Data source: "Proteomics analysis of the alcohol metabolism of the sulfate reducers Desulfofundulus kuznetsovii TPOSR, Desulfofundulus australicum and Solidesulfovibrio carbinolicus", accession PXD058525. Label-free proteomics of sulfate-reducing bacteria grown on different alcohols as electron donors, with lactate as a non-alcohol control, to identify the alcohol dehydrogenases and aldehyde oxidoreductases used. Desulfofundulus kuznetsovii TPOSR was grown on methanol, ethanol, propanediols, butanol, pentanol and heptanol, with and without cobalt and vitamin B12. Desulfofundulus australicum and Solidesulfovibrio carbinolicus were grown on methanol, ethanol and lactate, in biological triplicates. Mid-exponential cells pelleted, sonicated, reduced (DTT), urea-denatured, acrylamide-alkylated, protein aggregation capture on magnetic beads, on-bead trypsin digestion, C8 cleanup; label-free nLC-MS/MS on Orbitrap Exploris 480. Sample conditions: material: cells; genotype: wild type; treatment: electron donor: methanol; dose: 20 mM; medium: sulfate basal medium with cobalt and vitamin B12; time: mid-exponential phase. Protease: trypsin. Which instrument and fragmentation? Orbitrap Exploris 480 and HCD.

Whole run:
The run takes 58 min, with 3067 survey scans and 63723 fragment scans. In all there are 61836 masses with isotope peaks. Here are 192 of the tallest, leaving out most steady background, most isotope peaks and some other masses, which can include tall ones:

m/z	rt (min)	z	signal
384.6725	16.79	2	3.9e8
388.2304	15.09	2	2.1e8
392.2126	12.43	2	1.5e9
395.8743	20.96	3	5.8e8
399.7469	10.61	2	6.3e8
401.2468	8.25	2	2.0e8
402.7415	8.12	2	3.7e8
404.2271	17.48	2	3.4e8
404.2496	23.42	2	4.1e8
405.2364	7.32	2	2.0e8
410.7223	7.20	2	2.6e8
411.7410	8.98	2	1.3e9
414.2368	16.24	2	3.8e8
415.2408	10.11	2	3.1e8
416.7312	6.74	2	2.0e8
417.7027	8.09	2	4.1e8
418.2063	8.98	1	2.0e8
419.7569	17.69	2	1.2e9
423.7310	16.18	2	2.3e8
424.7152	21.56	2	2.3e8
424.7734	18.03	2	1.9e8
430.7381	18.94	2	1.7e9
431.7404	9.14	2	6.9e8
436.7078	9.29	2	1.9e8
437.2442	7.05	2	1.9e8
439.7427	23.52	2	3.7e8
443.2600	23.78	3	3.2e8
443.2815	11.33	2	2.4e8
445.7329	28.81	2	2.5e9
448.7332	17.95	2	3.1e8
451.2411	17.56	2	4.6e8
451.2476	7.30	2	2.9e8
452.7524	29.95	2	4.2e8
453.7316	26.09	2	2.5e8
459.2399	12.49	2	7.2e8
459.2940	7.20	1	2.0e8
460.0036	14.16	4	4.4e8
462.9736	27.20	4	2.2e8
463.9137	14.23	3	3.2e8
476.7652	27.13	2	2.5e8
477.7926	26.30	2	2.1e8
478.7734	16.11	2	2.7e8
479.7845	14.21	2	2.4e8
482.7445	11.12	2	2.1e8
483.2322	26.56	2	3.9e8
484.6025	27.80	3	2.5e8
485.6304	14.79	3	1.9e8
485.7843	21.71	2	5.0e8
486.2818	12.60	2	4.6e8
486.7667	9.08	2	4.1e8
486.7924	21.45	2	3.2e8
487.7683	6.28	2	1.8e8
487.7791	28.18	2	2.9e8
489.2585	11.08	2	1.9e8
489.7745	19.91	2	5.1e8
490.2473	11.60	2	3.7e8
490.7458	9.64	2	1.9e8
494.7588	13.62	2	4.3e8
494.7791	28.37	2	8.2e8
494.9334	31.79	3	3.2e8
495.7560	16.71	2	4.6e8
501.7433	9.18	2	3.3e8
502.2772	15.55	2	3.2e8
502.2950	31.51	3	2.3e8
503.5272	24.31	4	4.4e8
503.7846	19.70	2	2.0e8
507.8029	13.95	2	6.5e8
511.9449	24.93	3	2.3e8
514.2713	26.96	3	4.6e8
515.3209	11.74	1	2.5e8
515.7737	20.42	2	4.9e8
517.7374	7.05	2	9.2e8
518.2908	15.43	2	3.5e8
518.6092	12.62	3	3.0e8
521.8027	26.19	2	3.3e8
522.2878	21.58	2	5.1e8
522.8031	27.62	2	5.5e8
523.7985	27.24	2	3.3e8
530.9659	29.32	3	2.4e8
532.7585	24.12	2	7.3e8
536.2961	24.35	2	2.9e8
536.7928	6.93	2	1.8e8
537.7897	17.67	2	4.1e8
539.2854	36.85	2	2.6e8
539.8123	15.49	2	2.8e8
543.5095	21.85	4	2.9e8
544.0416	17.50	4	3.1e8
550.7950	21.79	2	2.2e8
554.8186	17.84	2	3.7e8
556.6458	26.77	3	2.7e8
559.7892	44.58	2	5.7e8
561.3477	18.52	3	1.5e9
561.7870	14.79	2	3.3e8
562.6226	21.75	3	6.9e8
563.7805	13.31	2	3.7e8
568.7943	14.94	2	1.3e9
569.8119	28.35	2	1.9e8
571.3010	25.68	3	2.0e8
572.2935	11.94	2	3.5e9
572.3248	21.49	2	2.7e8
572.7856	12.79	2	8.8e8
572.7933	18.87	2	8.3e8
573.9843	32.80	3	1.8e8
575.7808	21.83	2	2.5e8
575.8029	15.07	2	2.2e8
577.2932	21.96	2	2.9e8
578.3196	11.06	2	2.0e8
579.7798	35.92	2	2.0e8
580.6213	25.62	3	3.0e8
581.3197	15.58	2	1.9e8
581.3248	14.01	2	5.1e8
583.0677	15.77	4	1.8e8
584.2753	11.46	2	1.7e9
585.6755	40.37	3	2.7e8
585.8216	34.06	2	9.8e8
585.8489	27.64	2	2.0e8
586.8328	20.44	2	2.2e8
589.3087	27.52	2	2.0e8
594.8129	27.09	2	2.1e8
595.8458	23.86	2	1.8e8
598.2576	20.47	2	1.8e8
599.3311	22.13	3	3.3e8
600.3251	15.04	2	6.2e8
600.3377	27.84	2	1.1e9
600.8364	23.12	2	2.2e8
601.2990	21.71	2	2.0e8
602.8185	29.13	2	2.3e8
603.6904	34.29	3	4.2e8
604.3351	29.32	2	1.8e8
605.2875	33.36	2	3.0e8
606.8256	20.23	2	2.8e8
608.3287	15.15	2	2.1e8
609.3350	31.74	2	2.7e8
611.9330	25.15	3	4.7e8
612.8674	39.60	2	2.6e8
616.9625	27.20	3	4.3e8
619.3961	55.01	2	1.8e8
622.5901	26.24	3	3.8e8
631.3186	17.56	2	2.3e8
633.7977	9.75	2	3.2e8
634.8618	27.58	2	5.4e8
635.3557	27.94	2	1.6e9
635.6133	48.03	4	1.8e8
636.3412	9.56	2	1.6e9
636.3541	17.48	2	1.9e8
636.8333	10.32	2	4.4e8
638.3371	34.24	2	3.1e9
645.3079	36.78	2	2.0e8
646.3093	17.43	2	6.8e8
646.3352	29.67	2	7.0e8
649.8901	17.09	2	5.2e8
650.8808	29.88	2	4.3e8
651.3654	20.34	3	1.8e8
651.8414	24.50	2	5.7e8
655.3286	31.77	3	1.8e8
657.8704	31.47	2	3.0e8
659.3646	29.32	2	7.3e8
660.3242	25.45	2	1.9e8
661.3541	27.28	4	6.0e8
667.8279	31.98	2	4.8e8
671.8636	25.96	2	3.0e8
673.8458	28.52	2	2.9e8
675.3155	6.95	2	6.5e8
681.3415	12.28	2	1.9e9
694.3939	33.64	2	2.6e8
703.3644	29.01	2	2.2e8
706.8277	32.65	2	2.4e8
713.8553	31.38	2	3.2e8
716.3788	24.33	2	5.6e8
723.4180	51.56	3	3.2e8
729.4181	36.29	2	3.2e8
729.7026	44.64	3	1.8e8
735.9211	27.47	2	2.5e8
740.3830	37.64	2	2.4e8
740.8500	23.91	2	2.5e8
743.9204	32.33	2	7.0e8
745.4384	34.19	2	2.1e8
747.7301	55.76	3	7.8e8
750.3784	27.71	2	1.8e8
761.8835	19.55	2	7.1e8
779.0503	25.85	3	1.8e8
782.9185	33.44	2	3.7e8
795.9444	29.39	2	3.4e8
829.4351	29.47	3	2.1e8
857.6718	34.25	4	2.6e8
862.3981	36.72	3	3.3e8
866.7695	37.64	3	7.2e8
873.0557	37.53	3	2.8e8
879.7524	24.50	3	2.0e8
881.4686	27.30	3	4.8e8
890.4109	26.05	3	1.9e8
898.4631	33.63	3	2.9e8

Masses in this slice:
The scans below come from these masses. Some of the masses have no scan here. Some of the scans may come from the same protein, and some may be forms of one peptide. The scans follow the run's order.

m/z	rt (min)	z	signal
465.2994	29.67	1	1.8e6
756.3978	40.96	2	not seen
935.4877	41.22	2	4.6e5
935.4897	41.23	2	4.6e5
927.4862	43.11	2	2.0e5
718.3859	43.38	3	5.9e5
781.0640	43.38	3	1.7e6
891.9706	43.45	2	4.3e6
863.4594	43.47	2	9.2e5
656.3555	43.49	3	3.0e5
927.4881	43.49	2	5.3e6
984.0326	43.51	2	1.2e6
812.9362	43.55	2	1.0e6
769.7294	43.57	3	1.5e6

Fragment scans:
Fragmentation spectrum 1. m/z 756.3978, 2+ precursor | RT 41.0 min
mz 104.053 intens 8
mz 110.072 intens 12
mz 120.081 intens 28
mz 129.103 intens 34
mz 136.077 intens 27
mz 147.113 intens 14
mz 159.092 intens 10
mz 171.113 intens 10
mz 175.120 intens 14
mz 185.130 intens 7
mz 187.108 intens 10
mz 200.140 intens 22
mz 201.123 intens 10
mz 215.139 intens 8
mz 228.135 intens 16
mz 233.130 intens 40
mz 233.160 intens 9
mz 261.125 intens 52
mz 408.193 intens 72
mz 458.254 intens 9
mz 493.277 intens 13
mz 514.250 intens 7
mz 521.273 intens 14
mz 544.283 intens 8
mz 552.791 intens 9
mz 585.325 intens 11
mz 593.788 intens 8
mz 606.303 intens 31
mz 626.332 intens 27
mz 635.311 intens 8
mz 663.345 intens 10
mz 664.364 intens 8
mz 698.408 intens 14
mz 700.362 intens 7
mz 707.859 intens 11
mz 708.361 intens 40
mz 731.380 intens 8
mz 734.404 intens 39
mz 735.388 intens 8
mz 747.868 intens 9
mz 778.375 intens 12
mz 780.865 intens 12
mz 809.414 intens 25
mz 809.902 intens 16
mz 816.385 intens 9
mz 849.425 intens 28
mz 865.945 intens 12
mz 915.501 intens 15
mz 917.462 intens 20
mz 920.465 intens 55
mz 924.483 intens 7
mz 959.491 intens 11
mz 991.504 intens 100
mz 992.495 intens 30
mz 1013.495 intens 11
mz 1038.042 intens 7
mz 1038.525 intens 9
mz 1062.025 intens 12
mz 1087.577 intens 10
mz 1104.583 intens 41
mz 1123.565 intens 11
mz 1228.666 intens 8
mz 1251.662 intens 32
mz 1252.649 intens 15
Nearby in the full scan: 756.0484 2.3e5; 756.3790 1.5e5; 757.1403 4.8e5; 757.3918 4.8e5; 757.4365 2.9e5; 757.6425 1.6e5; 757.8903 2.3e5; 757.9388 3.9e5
Assigned peaks: imm. M = 104.053 | imm. F = 120.081 | imm. Y = 136.077 | y1+ = 175.120 | internal-IA = 185.130 | internal-VS = 187.108 | a2+ = 233.130 | b2+ = 261.125 | b3+ = 408.193 | b4+ = 521.273 | y11-NH3++ = 544.283 | y11++ = 552.791 | y6+ = 606.303 | y12++ = 626.332 | b6+ = 663.345 | y13++ = 707.859 | y7+ = 734.404 | parent-NH3++ = 747.868 | b7+ = 778.375 | y8+ = 849.425 | y9+ = 920.465 | y10+ = 991.504 | y11-NH3+ = 1087.577 | y11+ = 1104.583 | y12+ = 1251.662
Rank 1: PYFIAADKGGMVSR (strong, 90%)
Source protein: Uncharacterized protein (C3Y92_01315, A0A4P6HLI5, Solidesulfovibrio carbinolicus)

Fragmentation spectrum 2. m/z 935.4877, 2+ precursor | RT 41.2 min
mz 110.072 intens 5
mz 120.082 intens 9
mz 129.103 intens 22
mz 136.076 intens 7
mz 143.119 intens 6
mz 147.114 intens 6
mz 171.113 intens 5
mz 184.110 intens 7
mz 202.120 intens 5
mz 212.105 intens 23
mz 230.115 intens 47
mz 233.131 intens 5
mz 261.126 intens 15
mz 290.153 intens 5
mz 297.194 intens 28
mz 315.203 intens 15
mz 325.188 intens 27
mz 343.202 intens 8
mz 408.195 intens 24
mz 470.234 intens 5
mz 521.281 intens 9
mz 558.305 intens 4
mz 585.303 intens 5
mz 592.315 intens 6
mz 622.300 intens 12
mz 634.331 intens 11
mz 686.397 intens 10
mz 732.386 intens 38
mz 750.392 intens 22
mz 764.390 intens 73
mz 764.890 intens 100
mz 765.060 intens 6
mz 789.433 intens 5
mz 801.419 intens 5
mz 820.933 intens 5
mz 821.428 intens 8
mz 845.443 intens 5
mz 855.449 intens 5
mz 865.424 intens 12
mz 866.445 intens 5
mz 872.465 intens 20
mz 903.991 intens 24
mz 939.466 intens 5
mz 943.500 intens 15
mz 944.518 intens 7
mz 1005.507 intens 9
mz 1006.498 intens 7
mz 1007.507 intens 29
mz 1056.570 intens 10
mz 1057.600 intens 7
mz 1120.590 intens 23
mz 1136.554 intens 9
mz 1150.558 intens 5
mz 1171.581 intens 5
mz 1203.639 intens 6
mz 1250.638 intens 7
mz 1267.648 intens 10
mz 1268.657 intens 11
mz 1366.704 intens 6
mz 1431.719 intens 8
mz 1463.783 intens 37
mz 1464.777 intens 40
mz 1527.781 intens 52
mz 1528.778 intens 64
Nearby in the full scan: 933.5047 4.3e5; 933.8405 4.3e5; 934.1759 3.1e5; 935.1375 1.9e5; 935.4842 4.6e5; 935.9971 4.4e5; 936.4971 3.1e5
Assigned peaks: imm. F = 120.082 | imm. Y = 136.076 | a3+ = 202.120 | b3-H2O+ = 212.105 | b3+ = 230.115 | internal-PY-CO = 233.131 | internal-PY = 261.126 | a4+ = 315.203 | b4-H2O+ = 325.188 | b4+ = 343.202 | internal-PYF = 408.195 | internal-IPYF = 521.281 | y6-CH4SO+ = 558.305 | b6-H2O+ = 585.303 | internal-PYFIA = 592.315 | y6+ = 622.300 | y12++ = 634.331 | y7-CH4SO+ = 686.397 | y7-H2O+ = 732.386 | b7+ = 750.392 | y14++ = 764.390 | y14++ iso1 = 764.890 | y15++ = 820.933 | y15++ iso1 = 821.428 | b8-H2O+ = 845.443 | y8+ = 865.424 | y9-CH4SO+ = 872.465 | y10-CH4SO+ = 943.500 | y10+ = 1007.507 | y11+ = 1120.590 | y12-NH3+ = 1250.638 | y12+ = 1267.648 | y12+ iso1 = 1268.657 | y14-CH4SO+ = 1463.783 | y14-CH4SO+ iso1 = 1464.777 | y14+ = 1527.781 | y14+ iso1 = 1528.778
Rank 1: AGTIPYFIAADKGGM(ox)VSR (strong, 90%)
Source protein: Uncharacterized protein (C3Y92_01315, A0A4P6HLI5, Solidesulfovibrio carbinolicus)

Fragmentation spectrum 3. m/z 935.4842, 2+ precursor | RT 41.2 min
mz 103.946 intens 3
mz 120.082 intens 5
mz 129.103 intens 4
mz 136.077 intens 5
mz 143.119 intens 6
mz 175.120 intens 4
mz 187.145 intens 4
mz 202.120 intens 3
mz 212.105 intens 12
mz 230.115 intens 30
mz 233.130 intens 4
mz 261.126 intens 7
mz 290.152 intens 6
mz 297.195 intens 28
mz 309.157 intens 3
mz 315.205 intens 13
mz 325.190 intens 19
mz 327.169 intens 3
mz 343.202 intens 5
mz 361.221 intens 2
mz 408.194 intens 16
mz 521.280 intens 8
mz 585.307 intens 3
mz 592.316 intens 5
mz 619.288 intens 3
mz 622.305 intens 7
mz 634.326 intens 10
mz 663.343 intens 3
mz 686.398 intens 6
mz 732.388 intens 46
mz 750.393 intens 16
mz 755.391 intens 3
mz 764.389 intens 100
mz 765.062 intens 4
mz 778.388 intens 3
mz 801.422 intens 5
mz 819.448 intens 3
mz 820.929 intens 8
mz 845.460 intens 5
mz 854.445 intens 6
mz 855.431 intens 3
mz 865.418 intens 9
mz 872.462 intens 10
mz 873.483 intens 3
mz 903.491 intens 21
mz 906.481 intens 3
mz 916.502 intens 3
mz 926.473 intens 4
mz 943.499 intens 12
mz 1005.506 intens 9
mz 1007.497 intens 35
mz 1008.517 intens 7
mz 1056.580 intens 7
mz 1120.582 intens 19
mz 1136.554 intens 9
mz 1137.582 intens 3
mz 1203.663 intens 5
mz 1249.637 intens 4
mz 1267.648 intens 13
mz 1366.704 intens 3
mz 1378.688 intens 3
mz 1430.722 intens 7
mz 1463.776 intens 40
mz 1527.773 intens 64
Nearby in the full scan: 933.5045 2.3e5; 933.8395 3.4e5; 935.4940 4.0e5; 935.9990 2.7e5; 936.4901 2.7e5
The same precursor as scan 2 and at about the same time. Recurring here: scan 2's y6+, y8+, y10+, y12+, y12++, y14+, y14++ and y15++.
Assigned peaks: imm. F = 120.082 | imm. Y = 136.077 | y1+ = 175.120 | a3+ = 202.120 | b3-H2O+ = 212.105 | b3+ = 230.115 | internal-PY-CO = 233.130 | internal-PY = 261.126 | a4+ = 315.205 | b4-H2O+ = 325.190 | b4+ = 343.202 | y3+ = 361.221 | internal-PYF = 408.194 | internal-IPYF = 521.280 | b6-H2O+ = 585.307 | internal-PYFIA = 592.316 | y6+ = 622.305 | y12++ = 634.326 | y7-CH4SO+ = 686.398 | y7-H2O+ = 732.388 | b7+ = 750.393 | y14-H2O++ = 755.391 | y14++ = 764.389 | y8-CH4SO+ = 801.422 | y15++ = 820.929 | b8-H2O+ = 845.460 | y8+ = 865.418 | y9-CH4SO+ = 872.462 | parent-CH4SO++ = 903.491 | b9-H2O+ = 916.502 | parent-H2O++ = 926.473 | y10-CH4SO+ = 943.499 | y10+ = 1007.497 | y11-CH4SO+ = 1056.580 | b11+ = 1120.582 | y12-CH4SO+ = 1203.663 | y12-H2O+ = 1249.637 | y12+ = 1267.648 | y13+ = 1430.722 | y14-CH4SO+ = 1463.776 | y14+ = 1527.773
Rank 1: AGTIPYFIAADKGGM(ox)VSR (very strong, 99%)
Source protein: Uncharacterized protein (C3Y92_01315, A0A4P6HLI5, Solidesulfovibrio carbinolicus)

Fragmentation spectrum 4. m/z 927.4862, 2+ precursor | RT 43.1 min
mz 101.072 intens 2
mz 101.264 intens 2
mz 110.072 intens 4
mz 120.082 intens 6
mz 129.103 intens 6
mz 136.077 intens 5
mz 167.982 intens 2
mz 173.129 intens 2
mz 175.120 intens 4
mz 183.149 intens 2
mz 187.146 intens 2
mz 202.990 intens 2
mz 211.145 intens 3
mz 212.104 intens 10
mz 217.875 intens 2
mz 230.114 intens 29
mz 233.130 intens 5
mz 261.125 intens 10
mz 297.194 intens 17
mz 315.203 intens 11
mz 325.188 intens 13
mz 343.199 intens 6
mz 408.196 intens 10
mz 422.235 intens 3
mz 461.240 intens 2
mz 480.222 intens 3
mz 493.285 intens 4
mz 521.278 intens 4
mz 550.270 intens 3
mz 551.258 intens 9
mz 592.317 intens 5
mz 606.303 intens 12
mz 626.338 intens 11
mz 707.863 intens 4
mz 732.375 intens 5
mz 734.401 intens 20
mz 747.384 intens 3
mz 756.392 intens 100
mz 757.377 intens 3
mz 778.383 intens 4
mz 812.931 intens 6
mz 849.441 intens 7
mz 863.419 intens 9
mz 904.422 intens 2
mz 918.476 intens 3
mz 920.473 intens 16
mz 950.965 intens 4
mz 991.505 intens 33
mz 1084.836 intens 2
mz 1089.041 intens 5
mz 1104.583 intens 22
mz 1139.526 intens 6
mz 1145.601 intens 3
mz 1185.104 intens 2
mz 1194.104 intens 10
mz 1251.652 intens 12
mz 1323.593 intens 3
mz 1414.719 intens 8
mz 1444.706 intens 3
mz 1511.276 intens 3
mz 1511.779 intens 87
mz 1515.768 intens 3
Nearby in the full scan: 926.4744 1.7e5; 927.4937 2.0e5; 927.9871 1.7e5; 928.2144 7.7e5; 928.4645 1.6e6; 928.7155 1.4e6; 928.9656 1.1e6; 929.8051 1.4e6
Compared with scan 3, this peptide measures about 16.00 Da lighter. The peaks in common include that scan's b3+, b4+ and y1+. Moved by the same mass, divided by the ion's charge: scan 3's y6+ to 606.303, y8+ to 849.441, y10+ to 991.505, y12+ to 1251.652, y12++ to 626.338.
Assigned peaks: a2+ = 101.072 | imm. F = 120.082 | imm. Y = 136.077 | y1+ = 175.120 | internal-IP-CO = 183.149 | internal-IP = 211.145 | b3-H2O+ = 212.104 | b3+ = 230.114 | internal-PY-CO = 233.130 | internal-PY = 261.125 | a4+ = 315.203 | b4-H2O+ = 325.188 | b4+ = 343.199 | internal-PYF = 408.196 | b5-H2O+ = 422.235 | internal-IPYF = 521.278 | internal-PYFIA = 592.317 | y6+ = 606.303 | y12++ = 626.338 | y13++ = 707.863 | b7-H2O+ = 732.375 | y7+ = 734.401 | b15++ = 747.384 | y14++ = 756.392 | y15++ = 812.931 | y8+ = 849.441 | parent-H2O++ = 918.476 | y9+ = 920.473 | y10+ = 991.505 | y11+ = 1104.583 | y12+ = 1251.652 | y13+ = 1414.719 | y14+ = 1511.779
Rank 1: AGTIPYFIAADKGGMVSR (very strong, 99%)
Source protein: Uncharacterized protein (C3Y92_01315, A0A4P6HLI5, Solidesulfovibrio carbinolicus)

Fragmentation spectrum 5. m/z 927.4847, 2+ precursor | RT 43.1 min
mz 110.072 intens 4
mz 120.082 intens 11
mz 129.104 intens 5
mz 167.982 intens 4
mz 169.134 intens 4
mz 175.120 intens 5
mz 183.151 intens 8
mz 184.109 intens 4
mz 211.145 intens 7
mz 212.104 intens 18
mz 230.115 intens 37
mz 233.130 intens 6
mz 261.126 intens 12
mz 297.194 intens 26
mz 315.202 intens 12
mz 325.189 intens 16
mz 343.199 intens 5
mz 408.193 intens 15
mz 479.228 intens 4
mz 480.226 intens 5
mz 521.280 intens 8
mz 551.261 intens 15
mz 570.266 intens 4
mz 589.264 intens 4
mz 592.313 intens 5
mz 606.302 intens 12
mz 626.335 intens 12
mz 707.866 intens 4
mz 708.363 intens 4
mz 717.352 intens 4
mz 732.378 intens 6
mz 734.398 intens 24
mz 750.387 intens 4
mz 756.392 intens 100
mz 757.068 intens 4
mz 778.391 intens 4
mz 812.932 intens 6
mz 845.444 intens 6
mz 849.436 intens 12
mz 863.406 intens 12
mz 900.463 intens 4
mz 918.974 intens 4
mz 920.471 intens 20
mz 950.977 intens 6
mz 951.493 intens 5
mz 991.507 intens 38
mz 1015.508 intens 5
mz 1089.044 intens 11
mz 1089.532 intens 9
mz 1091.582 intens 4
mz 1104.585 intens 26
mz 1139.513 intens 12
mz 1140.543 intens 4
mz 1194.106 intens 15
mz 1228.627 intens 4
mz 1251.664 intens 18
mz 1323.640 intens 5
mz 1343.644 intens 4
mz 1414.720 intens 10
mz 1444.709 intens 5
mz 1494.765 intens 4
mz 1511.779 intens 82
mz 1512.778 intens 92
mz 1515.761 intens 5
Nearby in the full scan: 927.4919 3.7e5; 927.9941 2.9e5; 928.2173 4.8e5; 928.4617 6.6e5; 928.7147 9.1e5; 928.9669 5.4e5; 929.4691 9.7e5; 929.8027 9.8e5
Same precursor as scan 4 and at about the same time. The peaks in common include scan 4's y11+, y12+, y12++, y13+, y13++, y14+, y14++ and y15++.
Assigned peaks: imm. F = 120.082 | y1+ = 175.120 | internal-IP-CO = 183.151 | internal-IP = 211.145 | b3-H2O+ = 212.104 | b3+ = 230.115 | internal-PY-CO = 233.130 | internal-PY = 261.126 | a4+ = 315.202 | b4-H2O+ = 325.189 | b4+ = 343.199 | internal-PYF = 408.193 | internal-IPYF = 521.280 | internal-PYFIA = 592.313 | y6+ = 606.302 | y12++ = 626.335 | y13++ = 707.866 | y13++ iso1 = 708.363 | b7-H2O+ = 732.378 | y7+ = 734.398 | b7+ = 750.387 | y14++ = 756.392 | y15++ = 812.932 | y8+ = 849.436 | parent-NH3++ = 918.974 | y9+ = 920.471 | y10+ = 991.507 | y11+ = 1104.585 | y12+ = 1251.664 | y13+ = 1414.720 | y14-NH3+ = 1494.765 | y14+ = 1511.779 | y14+ iso1 = 1512.778
Rank 1: AGTIPYFIAADKGGMVSR (very strong, 99%)
Source protein: Uncharacterized protein (C3Y92_01315, A0A4P6HLI5, Solidesulfovibrio carbinolicus)

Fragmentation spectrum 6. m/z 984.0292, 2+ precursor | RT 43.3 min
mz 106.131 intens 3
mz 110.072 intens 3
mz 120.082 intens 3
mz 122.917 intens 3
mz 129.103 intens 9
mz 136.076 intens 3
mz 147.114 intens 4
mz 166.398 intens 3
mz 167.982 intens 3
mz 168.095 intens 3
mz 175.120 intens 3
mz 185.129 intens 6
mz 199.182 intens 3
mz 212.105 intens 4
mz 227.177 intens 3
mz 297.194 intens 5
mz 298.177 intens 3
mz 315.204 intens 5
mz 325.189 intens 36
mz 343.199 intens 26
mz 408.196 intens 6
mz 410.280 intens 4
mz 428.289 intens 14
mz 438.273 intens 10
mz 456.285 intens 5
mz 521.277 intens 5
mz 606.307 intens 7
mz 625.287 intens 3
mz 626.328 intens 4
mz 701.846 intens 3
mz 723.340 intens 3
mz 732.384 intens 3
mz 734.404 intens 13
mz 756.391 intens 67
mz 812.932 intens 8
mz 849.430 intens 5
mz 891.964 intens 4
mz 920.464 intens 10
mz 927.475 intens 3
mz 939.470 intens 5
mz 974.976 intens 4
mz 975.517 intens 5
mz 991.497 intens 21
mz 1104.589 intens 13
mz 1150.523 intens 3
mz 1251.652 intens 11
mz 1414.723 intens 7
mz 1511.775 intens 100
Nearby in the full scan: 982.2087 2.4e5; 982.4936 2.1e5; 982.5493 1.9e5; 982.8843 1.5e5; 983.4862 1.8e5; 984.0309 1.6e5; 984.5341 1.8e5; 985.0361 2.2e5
Compared with scan 4, this peptide measures about 113.09 Da heavier. Recurring here: that scan's y10+, y11+, y12+, y12++, y13+, y14+, y14++ and y15++. Shifted by that mass: scan 4's b3+ to 343.199 (b4+ here), b4+ to 456.285 (b5+ here).
Assigned peaks: imm. F = 120.082 | imm. Y = 136.076 | y1+ = 175.120 | b2+ = 185.129 | a4+ = 315.204 | b4-H2O+ = 325.189 | b4+ = 343.199 | internal-PYF = 408.196 | a5+ = 428.289 | b5-H2O+ = 438.273 | b5+ = 456.285 | internal-IPYF = 521.277 | y6+ = 606.307 | y12++ = 626.328 | y7+ = 734.404 | y14++ = 756.391 | y15++ = 812.932 | y8+ = 849.430 | y17++ = 891.964 | y9+ = 920.464 | y18++ = 927.475 | parent-NH3++ = 975.517 | y10+ = 991.497 | y11+ = 1104.589 | y12+ = 1251.652 | y13+ = 1414.723 | y14+ = 1511.775
Rank 1: IAGTIPYFIAADKGGMVSR (very strong, 99%)
Source protein: Uncharacterized protein (C3Y92_01315, A0A4P6HLI5, Solidesulfovibrio carbinolicus)

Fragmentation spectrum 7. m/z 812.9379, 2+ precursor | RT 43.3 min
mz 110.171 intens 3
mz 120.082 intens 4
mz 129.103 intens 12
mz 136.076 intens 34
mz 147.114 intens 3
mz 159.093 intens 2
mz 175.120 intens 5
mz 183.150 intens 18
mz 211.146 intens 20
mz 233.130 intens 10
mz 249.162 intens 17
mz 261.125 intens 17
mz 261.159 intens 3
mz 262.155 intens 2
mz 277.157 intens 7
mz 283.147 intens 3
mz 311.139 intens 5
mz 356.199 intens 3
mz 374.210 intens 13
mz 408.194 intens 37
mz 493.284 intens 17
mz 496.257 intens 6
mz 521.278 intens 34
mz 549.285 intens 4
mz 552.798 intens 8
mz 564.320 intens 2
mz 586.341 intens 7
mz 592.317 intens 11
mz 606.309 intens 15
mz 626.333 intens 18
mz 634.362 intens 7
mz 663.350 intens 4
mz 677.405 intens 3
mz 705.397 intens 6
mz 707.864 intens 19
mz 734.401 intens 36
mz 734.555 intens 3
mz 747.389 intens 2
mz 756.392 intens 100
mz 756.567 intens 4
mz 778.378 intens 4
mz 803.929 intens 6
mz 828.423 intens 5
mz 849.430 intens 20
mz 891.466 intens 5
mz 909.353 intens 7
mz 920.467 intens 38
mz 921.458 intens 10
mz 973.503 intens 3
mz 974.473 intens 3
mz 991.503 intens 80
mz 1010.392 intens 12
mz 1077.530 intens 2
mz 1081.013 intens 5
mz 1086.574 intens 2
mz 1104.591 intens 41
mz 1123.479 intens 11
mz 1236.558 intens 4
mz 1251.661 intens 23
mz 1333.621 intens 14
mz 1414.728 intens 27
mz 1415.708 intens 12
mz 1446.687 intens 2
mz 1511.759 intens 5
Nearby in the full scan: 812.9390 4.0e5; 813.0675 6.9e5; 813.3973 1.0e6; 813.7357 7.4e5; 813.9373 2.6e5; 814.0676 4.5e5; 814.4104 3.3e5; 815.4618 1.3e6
Relative to scan 1, this peptide measures about 113.08 Da heavier. The peaks in common include scan 1's y8+, y9+, y10+, y11+, y11++, y12+, y12++ and y13++. Moved by the same mass: that scan's b2+ to 374.210 (b3+ here), b3+ to 521.278 (b4+ here), b4+ to 634.362 (b5+ here), b7+ to 891.466 (b8+ here).
Assigned peaks: imm. F = 120.082 | imm. Y = 136.076 | y1+ = 175.120 | a2+ = 183.150 | b2+ = 211.146 | internal-PY-CO = 233.130 | internal-PY = 261.125 | internal-FI = 261.159 | y2+ = 262.155 | internal-YF-CO = 283.147 | internal-YF = 311.139 | b3-H2O+ = 356.199 | b3+ = 374.210 | internal-PYF = 408.194 | a4+ = 493.284 | y10++ = 496.257 | b4+ = 521.278 | y5+ = 549.285 | y11++ = 552.798 | internal-PYFIA = 592.317 | y6+ = 606.309 | y12++ = 626.333 | b5+ = 634.362 | internal-PYFIAA = 663.350 | a6+ = 677.405 | b6+ = 705.397 | y13++ = 707.864 | y7+ = 734.401 | y14-H2O++ = 747.389 | y14++ = 756.392 | parent-H2O++ = 803.929 | y8+ = 849.430 | b8+ = 891.466 | y9+ = 920.467 | y10-H2O+ = 973.503 | y10-NH3+ = 974.473 | y10+ = 991.503 | y11-H2O+ = 1086.574 | y11+ = 1104.591 | y12+ = 1251.661 | y13+ = 1414.728
Rank 1: IPYFIAADKGGMVSR (very strong, 99%)
Source protein: Uncharacterized protein (C3Y92_01315, A0A4P6HLI5, Solidesulfovibrio carbinolicus)

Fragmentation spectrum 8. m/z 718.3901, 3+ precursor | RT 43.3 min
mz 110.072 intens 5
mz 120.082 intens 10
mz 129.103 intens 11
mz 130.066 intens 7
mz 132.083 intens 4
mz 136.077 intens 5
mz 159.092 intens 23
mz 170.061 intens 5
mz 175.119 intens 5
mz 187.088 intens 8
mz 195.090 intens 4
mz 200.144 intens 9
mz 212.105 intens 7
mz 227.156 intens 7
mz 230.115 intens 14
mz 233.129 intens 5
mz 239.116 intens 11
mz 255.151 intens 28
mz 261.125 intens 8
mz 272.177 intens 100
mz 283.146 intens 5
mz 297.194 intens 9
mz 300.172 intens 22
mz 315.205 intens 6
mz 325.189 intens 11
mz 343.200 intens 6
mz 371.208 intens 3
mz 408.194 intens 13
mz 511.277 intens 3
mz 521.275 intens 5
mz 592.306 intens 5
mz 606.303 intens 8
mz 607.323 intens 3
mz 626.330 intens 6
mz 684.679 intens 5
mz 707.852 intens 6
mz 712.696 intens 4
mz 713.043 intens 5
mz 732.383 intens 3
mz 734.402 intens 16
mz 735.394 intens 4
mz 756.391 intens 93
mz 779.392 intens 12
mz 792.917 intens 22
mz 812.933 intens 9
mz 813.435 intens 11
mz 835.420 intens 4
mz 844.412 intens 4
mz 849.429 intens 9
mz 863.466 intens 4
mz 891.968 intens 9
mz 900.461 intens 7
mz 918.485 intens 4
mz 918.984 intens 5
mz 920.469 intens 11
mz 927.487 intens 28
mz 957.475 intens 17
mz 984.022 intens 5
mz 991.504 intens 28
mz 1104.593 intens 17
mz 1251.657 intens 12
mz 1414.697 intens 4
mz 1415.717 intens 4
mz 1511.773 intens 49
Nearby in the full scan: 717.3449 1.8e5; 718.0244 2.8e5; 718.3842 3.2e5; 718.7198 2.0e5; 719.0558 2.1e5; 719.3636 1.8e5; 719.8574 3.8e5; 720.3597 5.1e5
Against scan 6, this peptide measures about 186.10 Da heavier. Shared peaks include that scan's y11+, y12+, y12++, y14+, y14++, y15++, y17++ and y18++.
Assigned peaks: imm. F = 120.082 | imm. Y = 136.077 | imm. W = 159.092 | y1+ = 175.119 | internal-AGT-H2O = 212.105 | internal-AGT = 230.115 | internal-PY-CO = 233.129 | internal-PY = 261.125 | a2+ = 272.177 | b2+ = 300.172 | internal-IAGT = 343.200 | b3+ = 371.208 | internal-PYF = 408.194 | internal-IPYF = 521.275 | y6+ = 606.303 | y12++ = 626.330 | y7+ = 734.402 | y14++ = 756.391 | y15++ = 812.933 | y15++ iso1 = 813.435 | y8+ = 849.429 | y16++ = 863.466 | y17++ = 891.968 | y18-H2O++ = 918.485 | y18-NH3++ = 918.984 | y9+ = 920.469 | y18++ = 927.487 | y19++ = 984.022 | y10+ = 991.504 | y11+ = 1104.593 | y12+ = 1251.657 | y14+ = 1511.773
Rank 1: WIAGTIPYFIAADKGGMVSR (strong, 90%)
Source protein: Uncharacterized protein (C3Y92_01315, A0A4P6HLI5, Solidesulfovibrio carbinolicus)

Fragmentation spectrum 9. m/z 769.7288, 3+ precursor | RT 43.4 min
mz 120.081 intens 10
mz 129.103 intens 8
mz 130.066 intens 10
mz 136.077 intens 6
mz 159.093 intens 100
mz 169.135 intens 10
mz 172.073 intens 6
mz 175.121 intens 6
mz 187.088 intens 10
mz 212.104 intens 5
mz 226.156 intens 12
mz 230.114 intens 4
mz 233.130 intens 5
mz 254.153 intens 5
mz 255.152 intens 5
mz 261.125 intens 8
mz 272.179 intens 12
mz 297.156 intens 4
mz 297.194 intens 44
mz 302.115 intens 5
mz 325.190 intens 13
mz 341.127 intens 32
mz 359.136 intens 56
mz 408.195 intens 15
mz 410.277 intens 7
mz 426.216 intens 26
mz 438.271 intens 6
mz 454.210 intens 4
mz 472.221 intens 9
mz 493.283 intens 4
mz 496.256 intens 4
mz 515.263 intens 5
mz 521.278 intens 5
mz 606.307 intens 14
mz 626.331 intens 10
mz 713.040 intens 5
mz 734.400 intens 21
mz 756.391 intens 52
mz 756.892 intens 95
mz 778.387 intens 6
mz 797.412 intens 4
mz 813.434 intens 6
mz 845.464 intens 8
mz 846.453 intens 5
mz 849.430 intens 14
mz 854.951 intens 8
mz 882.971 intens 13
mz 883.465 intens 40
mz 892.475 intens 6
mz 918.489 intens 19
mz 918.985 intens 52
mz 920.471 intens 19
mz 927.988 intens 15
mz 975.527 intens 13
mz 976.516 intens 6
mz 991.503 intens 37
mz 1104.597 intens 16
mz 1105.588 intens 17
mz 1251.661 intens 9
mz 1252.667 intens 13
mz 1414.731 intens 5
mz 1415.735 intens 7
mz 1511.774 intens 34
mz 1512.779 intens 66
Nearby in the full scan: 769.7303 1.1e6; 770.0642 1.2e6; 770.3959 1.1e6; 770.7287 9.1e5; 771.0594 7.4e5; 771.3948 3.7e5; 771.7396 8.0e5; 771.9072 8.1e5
Relative to scan 8, the neutral mass is about 154.02 Da heavier. The peaks in common include that scan's y8+, y9+, y10+, y11+, y12+, y12++, y14+ and y14++.
Assigned peaks: imm. F = 120.081 | imm. Y = 136.077 | imm. W = 159.093 | y1+ = 175.121 | internal-AGT(-h2o) = 212.104 | internal-PY-CO = 233.130 | internal-GT(-h2o)I = 254.153 | internal-PY = 261.125 | internal-DW = 302.115 | internal-IAGT(-h2o) = 325.190 | b3-H2O+ = 341.127 | b3+ = 359.136 | internal-PYF = 408.195 | b4-H2O+ = 454.210 | b4+ = 472.221 | y10++ = 496.256 | internal-IPYF = 521.278 | y6+ = 606.307 | y12++ = 626.331 | y7+ = 734.400 | y14++ = 756.391 | y14++ iso1 = 756.892 | b8-H2O+ = 778.387 | y8+ = 849.430 | y17++ = 882.971 | y18++ = 918.489 | y9+ = 920.471 | y10+ = 991.503 | y11+ = 1104.597 | y12+ = 1251.661 | y13+ = 1414.731 | y13+ iso1 = 1415.735 | y14+ = 1511.774
Rank 1: GDWIAGT(-h2o)IPYFIAADKGGMVSR (strong, 85%)
Source protein: Uncharacterized protein (C3Y92_01315, A0A4P6HLI5, Solidesulfovibrio carbinolicus)

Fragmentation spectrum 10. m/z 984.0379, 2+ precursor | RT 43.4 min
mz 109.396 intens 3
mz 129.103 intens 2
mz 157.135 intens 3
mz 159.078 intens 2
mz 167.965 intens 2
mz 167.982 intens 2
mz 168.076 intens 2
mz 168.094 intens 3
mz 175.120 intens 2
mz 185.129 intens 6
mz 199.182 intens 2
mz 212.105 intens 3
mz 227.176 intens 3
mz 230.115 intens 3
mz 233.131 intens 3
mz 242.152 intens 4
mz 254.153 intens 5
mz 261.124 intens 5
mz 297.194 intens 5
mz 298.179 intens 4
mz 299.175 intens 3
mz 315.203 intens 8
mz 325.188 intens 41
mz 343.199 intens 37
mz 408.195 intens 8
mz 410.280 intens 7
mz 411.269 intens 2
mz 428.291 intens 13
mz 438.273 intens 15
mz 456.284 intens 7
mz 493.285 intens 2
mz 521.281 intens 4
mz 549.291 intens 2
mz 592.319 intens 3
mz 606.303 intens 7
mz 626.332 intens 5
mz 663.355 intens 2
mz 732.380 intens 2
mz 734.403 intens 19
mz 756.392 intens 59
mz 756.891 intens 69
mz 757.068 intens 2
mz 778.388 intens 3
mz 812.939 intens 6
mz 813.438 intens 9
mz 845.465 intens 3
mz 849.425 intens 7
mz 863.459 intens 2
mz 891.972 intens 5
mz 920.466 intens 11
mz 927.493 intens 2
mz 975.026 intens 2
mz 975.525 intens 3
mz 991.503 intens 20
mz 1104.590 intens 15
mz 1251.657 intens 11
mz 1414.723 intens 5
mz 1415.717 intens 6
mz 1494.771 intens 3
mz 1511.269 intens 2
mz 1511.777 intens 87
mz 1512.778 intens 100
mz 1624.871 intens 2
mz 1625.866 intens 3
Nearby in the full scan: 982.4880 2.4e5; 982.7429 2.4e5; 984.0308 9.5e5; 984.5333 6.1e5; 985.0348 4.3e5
The same precursor as scan 6 and at about the same time. Shared peaks include that scan's y12+, y12++, y13+, y14+, y14++, y15++, y17++ and y18++.
Assigned peaks: a2+ = 157.135 | internal-GT = 159.078 | y1+ = 175.120 | b2+ = 185.129 | internal-AGT-H2O = 212.105 | internal-AGT = 230.115 | internal-PY-CO = 233.131 | b3+ = 242.152 | internal-PY = 261.124 | a4+ = 315.203 | b4-H2O+ = 325.188 | b4+ = 343.199 | internal-PYF = 408.195 | a5+ = 428.291 | b5-H2O+ = 438.273 | b5+ = 456.284 | internal-IPYF = 521.281 | y5+ = 549.291 | internal-PYFIA = 592.319 | y6+ = 606.303 | y12++ = 626.332 | internal-PYFIAA = 663.355 | y7+ = 734.403 | y14++ = 756.392 | y14++ iso1 = 756.891 | y15++ = 812.939 | y15++ iso1 = 813.438 | b8-H2O+ = 845.465 | y8+ = 849.425 | y17++ = 891.972 | y9+ = 920.466 | y18++ = 927.493 | parent-H2O++ = 975.026 | parent-NH3++ = 975.525 | y10+ = 991.503 | y11+ = 1104.590 | y12+ = 1251.657 | y13+ = 1414.723 | y13+ iso1 = 1415.717 | y14+ = 1511.777 | y14+ iso1 = 1512.778 | y15+ = 1624.871 | y15+ iso1 = 1625.866
Rank 1: IAGTIPYFIAADKGGMVSR (strong, 90%)
Source protein: Uncharacterized protein (C3Y92_01315, A0A4P6HLI5, Solidesulfovibrio carbinolicus)

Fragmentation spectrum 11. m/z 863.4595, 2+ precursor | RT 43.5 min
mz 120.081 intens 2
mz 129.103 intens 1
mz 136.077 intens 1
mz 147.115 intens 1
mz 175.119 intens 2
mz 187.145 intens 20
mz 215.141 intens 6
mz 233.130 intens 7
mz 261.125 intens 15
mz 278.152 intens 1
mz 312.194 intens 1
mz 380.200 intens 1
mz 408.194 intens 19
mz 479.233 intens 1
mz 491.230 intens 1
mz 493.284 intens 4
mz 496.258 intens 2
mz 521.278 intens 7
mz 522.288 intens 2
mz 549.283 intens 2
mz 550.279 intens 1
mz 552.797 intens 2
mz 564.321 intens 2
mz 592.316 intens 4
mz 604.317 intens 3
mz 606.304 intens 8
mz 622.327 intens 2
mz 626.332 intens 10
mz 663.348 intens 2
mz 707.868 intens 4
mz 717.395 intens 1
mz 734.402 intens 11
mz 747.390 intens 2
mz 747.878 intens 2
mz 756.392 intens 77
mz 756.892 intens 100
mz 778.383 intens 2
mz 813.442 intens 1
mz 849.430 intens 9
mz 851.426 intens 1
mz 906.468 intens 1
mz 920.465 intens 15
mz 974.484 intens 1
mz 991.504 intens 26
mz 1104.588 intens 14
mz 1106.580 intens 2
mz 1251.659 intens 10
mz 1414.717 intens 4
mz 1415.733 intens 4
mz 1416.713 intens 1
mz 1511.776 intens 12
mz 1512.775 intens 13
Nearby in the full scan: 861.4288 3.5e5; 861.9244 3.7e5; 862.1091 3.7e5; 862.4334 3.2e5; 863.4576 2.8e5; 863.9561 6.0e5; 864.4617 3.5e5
Against scan 7, the neutral mass is about 101.04 Da heavier. Shared peaks include that scan's y10++, y11+, y11++, y12+, y12++, y13+, y13++ and y14++. Shifted by that mass: scan 7's b2+ to 312.194 (b3+ here), b4+ to 622.327 (b5+ here).
Assigned peaks: imm. F = 120.081 | imm. Y = 136.077 | y1+ = 175.119 | a2+ = 187.145 | b2+ = 215.141 | internal-PY-CO = 233.130 | internal-PY = 261.125 | b3+ = 312.194 | internal-PYF = 408.194 | y10++ = 496.258 | internal-IPYF = 521.278 | y5+ = 549.283 | y11++ = 552.797 | internal-PYFIA = 592.316 | b5-H2O+ = 604.317 | y6+ = 606.304 | b5+ = 622.327 | y12++ = 626.332 | y13++ = 707.868 | b6-H2O+ = 717.395 | y7+ = 734.402 | y14-H2O++ = 747.390 | y14-NH3++ = 747.878 | y14++ = 756.392 | y14++ iso1 = 756.892 | y8+ = 849.430 | y9+ = 920.465 | y10+ = 991.504 | y11+ = 1104.588 | y12+ = 1251.659 | y13+ = 1414.717 | y13+ iso1 = 1415.733 | y14+ = 1511.776 | y14+ iso1 = 1512.775
Rank 1: TIPYFIAADKGGMVSR (very strong, 99%)
Source protein: Uncharacterized protein (C3Y92_01315, A0A4P6HLI5, Solidesulfovibrio carbinolicus)

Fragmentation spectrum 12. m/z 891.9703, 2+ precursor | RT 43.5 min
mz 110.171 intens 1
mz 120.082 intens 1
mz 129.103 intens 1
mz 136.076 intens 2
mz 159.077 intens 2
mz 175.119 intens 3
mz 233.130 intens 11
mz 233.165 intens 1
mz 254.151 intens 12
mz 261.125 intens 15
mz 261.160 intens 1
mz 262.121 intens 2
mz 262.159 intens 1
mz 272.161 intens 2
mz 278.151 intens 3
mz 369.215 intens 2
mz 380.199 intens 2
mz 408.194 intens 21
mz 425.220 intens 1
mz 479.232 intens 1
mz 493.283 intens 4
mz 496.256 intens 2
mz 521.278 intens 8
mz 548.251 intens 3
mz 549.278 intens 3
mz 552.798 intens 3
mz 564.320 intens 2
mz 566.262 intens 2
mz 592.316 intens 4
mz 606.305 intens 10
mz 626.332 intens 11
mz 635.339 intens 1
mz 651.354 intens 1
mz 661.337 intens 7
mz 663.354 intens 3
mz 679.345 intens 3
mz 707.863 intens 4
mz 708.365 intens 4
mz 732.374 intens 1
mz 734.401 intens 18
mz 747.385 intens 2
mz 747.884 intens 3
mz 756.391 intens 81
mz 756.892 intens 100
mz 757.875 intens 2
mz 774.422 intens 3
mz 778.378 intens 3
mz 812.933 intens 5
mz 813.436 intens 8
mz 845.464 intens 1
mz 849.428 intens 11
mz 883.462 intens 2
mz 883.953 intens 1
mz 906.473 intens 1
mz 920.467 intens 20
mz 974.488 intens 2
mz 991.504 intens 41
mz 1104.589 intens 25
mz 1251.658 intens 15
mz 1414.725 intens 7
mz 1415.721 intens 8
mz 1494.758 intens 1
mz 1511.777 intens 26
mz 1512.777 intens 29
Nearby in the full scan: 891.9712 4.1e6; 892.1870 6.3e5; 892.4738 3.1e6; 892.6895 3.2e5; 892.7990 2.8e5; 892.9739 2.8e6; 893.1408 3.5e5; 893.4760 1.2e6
Compared with scan 11, this peptide measures about 57.02 Da heavier. The two peak together, so the shorter may have broken off the longer in the ion source. Shared peaks include scan 11's y11+, y11++, y12+, y12++, y13+, y13++, y14+ and y14++. Moved by the same mass: that scan's b2+ to 272.161 (b3+ here), b3+ to 369.215 (b4+ here), b5+ to 679.345 (b6+ here).
Assigned peaks: imm. F = 120.082 | imm. Y = 136.076 | b2+ = 159.077 | y1+ = 175.119 | internal-PY-CO = 233.130 | internal-FI-CO = 233.165 | b3-H2O+ = 254.151 | internal-PY = 261.125 | internal-FI = 261.160 | b3+ = 272.161 | b4+ = 369.215 | internal-PYF = 408.194 | y8++ = 425.220 | y10++ = 496.256 | internal-IPYF = 521.278 | y5+ = 549.278 | y11++ = 552.798 | internal-PYFIA = 592.316 | y6+ = 606.305 | y12++ = 626.332 | a6+ = 651.354 | b6-H2O+ = 661.337 | internal-PYFIAA = 663.354 | b6+ = 679.345 | y13++ = 707.863 | y13++ iso1 = 708.365 | y7+ = 734.401 | y14-H2O++ = 747.385 | y14-NH3++ = 747.884 | y14++ = 756.391 | y14++ iso1 = 756.892 | b7-H2O+ = 774.422 | y15++ = 812.933 | y15++ iso1 = 813.436 | b8-H2O+ = 845.464 | y8+ = 849.428 | parent-NH3++ = 883.462 | y9+ = 920.467 | y10+ = 991.504 | y11+ = 1104.589 | y12+ = 1251.658 | y13+ = 1414.725 | y13+ iso1 = 1415.721 | y14-NH3+ = 1494.758 | y14+ = 1511.777 | y14+ iso1 = 1512.777
Rank 1: GTIPYFIAADKGGMVSR (very strong, 99%)
Source protein: Uncharacterized protein (C3Y92_01315, A0A4P6HLI5, Solidesulfovibrio carbinolicus)

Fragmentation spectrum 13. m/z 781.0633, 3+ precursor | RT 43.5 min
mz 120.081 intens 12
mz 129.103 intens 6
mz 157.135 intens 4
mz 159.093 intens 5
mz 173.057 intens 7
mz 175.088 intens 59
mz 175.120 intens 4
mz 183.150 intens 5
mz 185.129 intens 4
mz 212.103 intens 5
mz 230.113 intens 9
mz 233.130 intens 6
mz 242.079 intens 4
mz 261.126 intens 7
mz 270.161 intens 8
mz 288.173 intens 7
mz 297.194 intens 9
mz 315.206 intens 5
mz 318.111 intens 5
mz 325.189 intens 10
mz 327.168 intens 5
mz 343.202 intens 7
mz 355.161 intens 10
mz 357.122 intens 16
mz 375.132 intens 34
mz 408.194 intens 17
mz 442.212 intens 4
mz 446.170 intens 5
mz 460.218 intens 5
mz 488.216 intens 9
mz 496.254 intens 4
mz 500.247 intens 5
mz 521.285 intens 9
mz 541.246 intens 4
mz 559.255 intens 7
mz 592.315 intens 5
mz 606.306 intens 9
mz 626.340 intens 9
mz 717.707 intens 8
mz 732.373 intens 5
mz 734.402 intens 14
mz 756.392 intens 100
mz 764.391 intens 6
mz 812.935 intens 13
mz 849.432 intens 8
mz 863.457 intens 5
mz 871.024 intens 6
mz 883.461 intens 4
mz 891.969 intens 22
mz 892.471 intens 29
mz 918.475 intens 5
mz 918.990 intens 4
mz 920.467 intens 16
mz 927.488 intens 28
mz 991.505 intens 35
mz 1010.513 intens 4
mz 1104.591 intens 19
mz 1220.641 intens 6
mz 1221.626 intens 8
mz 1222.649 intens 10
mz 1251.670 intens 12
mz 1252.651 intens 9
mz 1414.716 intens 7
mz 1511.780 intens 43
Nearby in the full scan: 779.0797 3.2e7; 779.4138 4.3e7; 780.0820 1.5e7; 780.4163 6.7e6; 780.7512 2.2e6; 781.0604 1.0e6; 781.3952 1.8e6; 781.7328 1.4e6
Relative to scan 9, this peptide measures about 34.00 Da heavier. The peaks in common include that scan's y10+, y10++, y11+, y12+, y12++, y13+, y14+ and y14++.
Assigned peaks: imm. F = 120.081 | internal-IA-CO = 157.135 | imm. W = 159.093 | b2+ = 173.057 | y1+ = 175.120 | internal-IA = 185.129 | internal-AGT-H2O = 212.103 | internal-AGT = 230.113 | internal-PY-CO = 233.130 | internal-PY = 261.126 | internal-DW(ox) = 318.111 | internal-IAGT = 343.202 | b3-H2O+ = 357.122 | b3+ = 375.132 | internal-PYF = 408.194 | a4+ = 460.218 | b4+ = 488.216 | y10++ = 496.254 | b5-H2O+ = 541.246 | b5+ = 559.255 | internal-PYFIA = 592.315 | y6+ = 606.306 | y12++ = 626.340 | y7+ = 734.402 | y14++ = 756.392 | y15++ = 812.935 | y8+ = 849.432 | y16++ = 863.457 | y17-NH3++ = 883.461 | y17++ = 891.969 | y17++ iso1 = 892.471 | y18-H2O++ = 918.475 | y9+ = 920.467 | y18++ = 927.488 | y10+ = 991.505 | y11+ = 1104.591 | y12+ = 1251.670 | y13+ = 1414.716 | y14+ = 1511.780
Rank 1: GDW(ox)IAGTIPYFIAADKGGMVSR (strong, 90%)
Source protein: Uncharacterized protein (C3Y92_01315, A0A4P6HLI5, Solidesulfovibrio carbinolicus)

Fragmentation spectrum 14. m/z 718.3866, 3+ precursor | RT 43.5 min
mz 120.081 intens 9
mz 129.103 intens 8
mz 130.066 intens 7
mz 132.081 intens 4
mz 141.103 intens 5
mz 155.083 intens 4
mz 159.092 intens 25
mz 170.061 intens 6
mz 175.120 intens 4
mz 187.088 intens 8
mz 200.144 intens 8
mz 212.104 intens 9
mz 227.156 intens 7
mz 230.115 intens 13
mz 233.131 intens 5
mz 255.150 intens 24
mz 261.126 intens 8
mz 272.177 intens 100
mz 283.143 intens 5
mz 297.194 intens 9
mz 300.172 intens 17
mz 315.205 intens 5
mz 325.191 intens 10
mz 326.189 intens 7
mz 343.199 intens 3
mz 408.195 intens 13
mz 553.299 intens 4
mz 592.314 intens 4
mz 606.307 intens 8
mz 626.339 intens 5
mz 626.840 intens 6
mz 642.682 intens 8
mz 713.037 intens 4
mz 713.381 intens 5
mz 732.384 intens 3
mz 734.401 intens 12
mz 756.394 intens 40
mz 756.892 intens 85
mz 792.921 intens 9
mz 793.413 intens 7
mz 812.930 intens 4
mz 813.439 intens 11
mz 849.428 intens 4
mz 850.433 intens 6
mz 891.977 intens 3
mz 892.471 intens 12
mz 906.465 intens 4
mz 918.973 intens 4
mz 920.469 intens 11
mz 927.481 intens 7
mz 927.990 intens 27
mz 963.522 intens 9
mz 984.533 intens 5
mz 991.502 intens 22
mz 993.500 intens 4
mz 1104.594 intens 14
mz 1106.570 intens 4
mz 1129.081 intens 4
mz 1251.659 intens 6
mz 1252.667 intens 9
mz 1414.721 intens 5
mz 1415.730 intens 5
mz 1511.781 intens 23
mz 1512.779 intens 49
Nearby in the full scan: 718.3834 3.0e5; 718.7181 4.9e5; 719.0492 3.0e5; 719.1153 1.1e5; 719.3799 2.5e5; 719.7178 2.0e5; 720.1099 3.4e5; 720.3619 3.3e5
The same precursor as scan 8 and at about the same time. Recurring here: scan 8's y11+, y12+, y12++, y14+, y14++, y15++, y17++ and y18++.
Assigned peaks: imm. F = 120.081 | imm. W = 159.092 | y1+ = 175.120 | internal-AGT-H2O = 212.104 | internal-AGT = 230.115 | internal-PY-CO = 233.131 | internal-PY = 261.126 | a2+ = 272.177 | b2+ = 300.172 | internal-IAGT = 343.199 | internal-PYF = 408.195 | internal-PYFIA = 592.314 | y6+ = 606.307 | y12++ = 626.339 | y12++ iso1 = 626.840 | y7+ = 734.401 | y14++ = 756.394 | y15++ = 812.930 | y8+ = 849.428 | y17++ = 891.977 | y18-NH3++ = 918.973 | y9+ = 920.469 | y18++ = 927.481 | y10+ = 991.502 | y11+ = 1104.594 | y12+ = 1251.659 | y13+ = 1414.721 | y13+ iso1 = 1415.730 | y14+ = 1511.781
Rank 1: WIAGTIPYFIAADKGGMVSR (very strong, 99%)
Source protein: Uncharacterized protein (C3Y92_01315, A0A4P6HLI5, Solidesulfovibrio carbinolicus)

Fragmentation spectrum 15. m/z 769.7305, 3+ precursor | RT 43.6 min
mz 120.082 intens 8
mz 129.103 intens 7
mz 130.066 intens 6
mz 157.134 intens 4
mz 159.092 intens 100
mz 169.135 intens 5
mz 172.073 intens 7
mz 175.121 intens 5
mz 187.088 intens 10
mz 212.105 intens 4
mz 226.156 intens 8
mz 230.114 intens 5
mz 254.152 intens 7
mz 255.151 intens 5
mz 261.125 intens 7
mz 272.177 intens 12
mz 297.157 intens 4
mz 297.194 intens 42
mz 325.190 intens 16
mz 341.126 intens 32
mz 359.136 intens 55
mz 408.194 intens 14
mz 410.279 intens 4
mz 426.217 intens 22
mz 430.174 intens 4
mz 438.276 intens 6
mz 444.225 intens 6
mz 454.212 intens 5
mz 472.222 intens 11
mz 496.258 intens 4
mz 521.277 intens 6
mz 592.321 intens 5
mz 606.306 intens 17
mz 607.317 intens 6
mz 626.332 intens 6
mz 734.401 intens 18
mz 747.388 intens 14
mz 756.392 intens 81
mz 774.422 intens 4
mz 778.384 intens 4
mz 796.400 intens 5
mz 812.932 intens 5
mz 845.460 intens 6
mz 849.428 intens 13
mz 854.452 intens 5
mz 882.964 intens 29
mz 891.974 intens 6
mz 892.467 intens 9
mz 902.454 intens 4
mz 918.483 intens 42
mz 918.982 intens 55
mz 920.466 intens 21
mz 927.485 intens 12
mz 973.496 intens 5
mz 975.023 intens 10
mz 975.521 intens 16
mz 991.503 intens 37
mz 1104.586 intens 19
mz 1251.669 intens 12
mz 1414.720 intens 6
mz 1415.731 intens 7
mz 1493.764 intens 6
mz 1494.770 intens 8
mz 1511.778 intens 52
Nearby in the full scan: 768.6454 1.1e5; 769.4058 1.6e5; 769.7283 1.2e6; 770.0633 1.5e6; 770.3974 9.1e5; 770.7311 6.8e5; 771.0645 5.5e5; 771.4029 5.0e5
The same precursor as scan 9 and at about the same time. Recurring here: scan 9's y11+, y12+, y12++, y13+, y14+, y14++, y17++ and y18++.
Assigned peaks: imm. F = 120.082 | imm. W = 159.092 | y1+ = 175.121 | internal-AGT(-h2o) = 212.105 | internal-GT(-h2o)I = 254.152 | internal-PY = 261.125 | internal-IAGT(-h2o) = 325.190 | b3-H2O+ = 341.126 | b3+ = 359.136 | internal-PYF = 408.194 | a4+ = 444.225 | b4-H2O+ = 454.212 | b4+ = 472.222 | y10++ = 496.258 | internal-IPYF = 521.277 | y6+ = 606.306 | y12++ = 626.332 | y7+ = 734.401 | y14-H2O++ = 747.388 | y14++ = 756.392 | b8+ = 796.400 | y15++ = 812.932 | y8+ = 849.428 | y16++ = 854.452 | y17++ = 882.964 | y9-H2O+ = 902.454 | y18++ = 918.483 | y18++ iso1 = 918.982 | y9+ = 920.466 | y10-H2O+ = 973.496 | y19++ = 975.023 | y19++ iso1 = 975.521 | y10+ = 991.503 | y11+ = 1104.586 | y12+ = 1251.669 | y13+ = 1414.720 | y13+ iso1 = 1415.731 | y14-H2O+ = 1493.764 | y14-H2O+ iso1 = 1494.770 | y14+ = 1511.778
Rank 1: GDWIAGT(-h2o)IPYFIAADKGGMVSR (strong, 90%)
Source protein: Uncharacterized protein (C3Y92_01315, A0A4P6HLI5, Solidesulfovibrio carbinolicus)

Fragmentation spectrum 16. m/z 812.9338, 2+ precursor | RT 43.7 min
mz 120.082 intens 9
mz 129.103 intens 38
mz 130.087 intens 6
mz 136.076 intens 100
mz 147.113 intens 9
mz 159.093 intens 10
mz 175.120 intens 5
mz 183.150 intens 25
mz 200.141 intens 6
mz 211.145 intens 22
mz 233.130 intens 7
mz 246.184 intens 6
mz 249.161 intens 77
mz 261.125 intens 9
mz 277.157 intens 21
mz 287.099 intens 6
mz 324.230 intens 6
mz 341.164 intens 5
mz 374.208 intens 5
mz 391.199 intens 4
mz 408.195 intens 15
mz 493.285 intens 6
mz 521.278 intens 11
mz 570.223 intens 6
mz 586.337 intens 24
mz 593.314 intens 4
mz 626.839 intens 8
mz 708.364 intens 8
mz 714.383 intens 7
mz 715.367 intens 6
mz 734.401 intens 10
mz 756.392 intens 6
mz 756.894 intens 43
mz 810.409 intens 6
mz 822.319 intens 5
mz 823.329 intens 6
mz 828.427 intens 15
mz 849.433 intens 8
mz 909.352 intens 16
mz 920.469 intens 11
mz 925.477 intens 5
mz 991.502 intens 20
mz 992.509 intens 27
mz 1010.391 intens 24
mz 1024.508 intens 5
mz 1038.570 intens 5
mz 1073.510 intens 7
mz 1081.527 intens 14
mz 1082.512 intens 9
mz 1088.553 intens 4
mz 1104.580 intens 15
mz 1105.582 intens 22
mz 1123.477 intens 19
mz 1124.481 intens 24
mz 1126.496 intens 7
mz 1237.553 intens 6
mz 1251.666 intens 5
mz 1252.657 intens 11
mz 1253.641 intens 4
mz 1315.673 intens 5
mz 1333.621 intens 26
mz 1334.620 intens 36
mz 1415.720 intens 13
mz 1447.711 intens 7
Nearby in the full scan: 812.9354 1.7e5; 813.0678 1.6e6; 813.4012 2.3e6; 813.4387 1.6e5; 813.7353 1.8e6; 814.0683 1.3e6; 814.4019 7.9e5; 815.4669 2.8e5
The same precursor as scan 7 and at about the same time. Shared peaks include scan 7's y1+, y7+, y8+, y9+, y10+, y11+, y12+ and y14++.
Assigned peaks: imm. F = 120.082 | imm. Y = 136.076 | y1+ = 175.120 | a2+ = 183.150 | b2+ = 211.145 | b3+ = 374.208 | internal-PYF = 408.195 | a4+ = 493.285 | b4+ = 521.278 | y7+ = 734.401 | y14++ = 756.392 | y8+ = 849.433 | y9+ = 920.469 | y10+ = 991.502 | y11+ = 1104.580 | y12+ = 1251.666
Rank 1: IPYFIAADKGGMVSR (very strong, 99%)
Source protein: Uncharacterized protein (C3Y92_01315, A0A4P6HLI5, Solidesulfovibrio carbinolicus)

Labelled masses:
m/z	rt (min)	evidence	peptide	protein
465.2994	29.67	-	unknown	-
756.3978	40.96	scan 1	PYFIAADKGGMVSR	Uncharacterized protein (A0A4P6HLI5)
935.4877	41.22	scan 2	AGTIPYFIAADKGGM(ox)VSR	Uncharacterized protein (A0A4P6HLI5)
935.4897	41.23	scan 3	AGTIPYFIAADKGGM(ox)VSR	Uncharacterized protein (A0A4P6HLI5)
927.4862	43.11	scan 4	AGTIPYFIAADKGGMVSR	Uncharacterized protein (A0A4P6HLI5)
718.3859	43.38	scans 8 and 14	WIAGTIPYFIAADKGGMVSR	Uncharacterized protein (A0A4P6HLI5)
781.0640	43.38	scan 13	GDW(ox)IAGTIPYFIAADKGGMVSR	Uncharacterized protein (A0A4P6HLI5)
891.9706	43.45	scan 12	GTIPYFIAADKGGMVSR	Uncharacterized protein (A0A4P6HLI5)
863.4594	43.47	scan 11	TIPYFIAADKGGMVSR	Uncharacterized protein (A0A4P6HLI5)
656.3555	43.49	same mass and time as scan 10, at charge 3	IAGTIPYFIAADKGGMVSR	Uncharacterized protein (A0A4P6HLI5)
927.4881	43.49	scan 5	AGTIPYFIAADKGGMVSR	Uncharacterized protein (A0A4P6HLI5)
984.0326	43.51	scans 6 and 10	IAGTIPYFIAADKGGMVSR	Uncharacterized protein (A0A4P6HLI5)
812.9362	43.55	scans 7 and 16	IPYFIAADKGGMVSR	Uncharacterized protein (A0A4P6HLI5)
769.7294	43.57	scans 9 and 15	GDWIAGT(-h2o)IPYFIAADKGGMVSR	Uncharacterized protein (A0A4P6HLI5)

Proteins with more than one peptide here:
- Scans 1, 2, 3, 4, 5, 6, 7, 8, 9, 10, 11, 12, 13, 14, 15 and 16: 8 peptides of Uncharacterized protein (C3Y92_01315, A0A4P6HLI5, Solidesulfovibrio carbinolicus). These scans cover residues 36-57 of its 333 residues.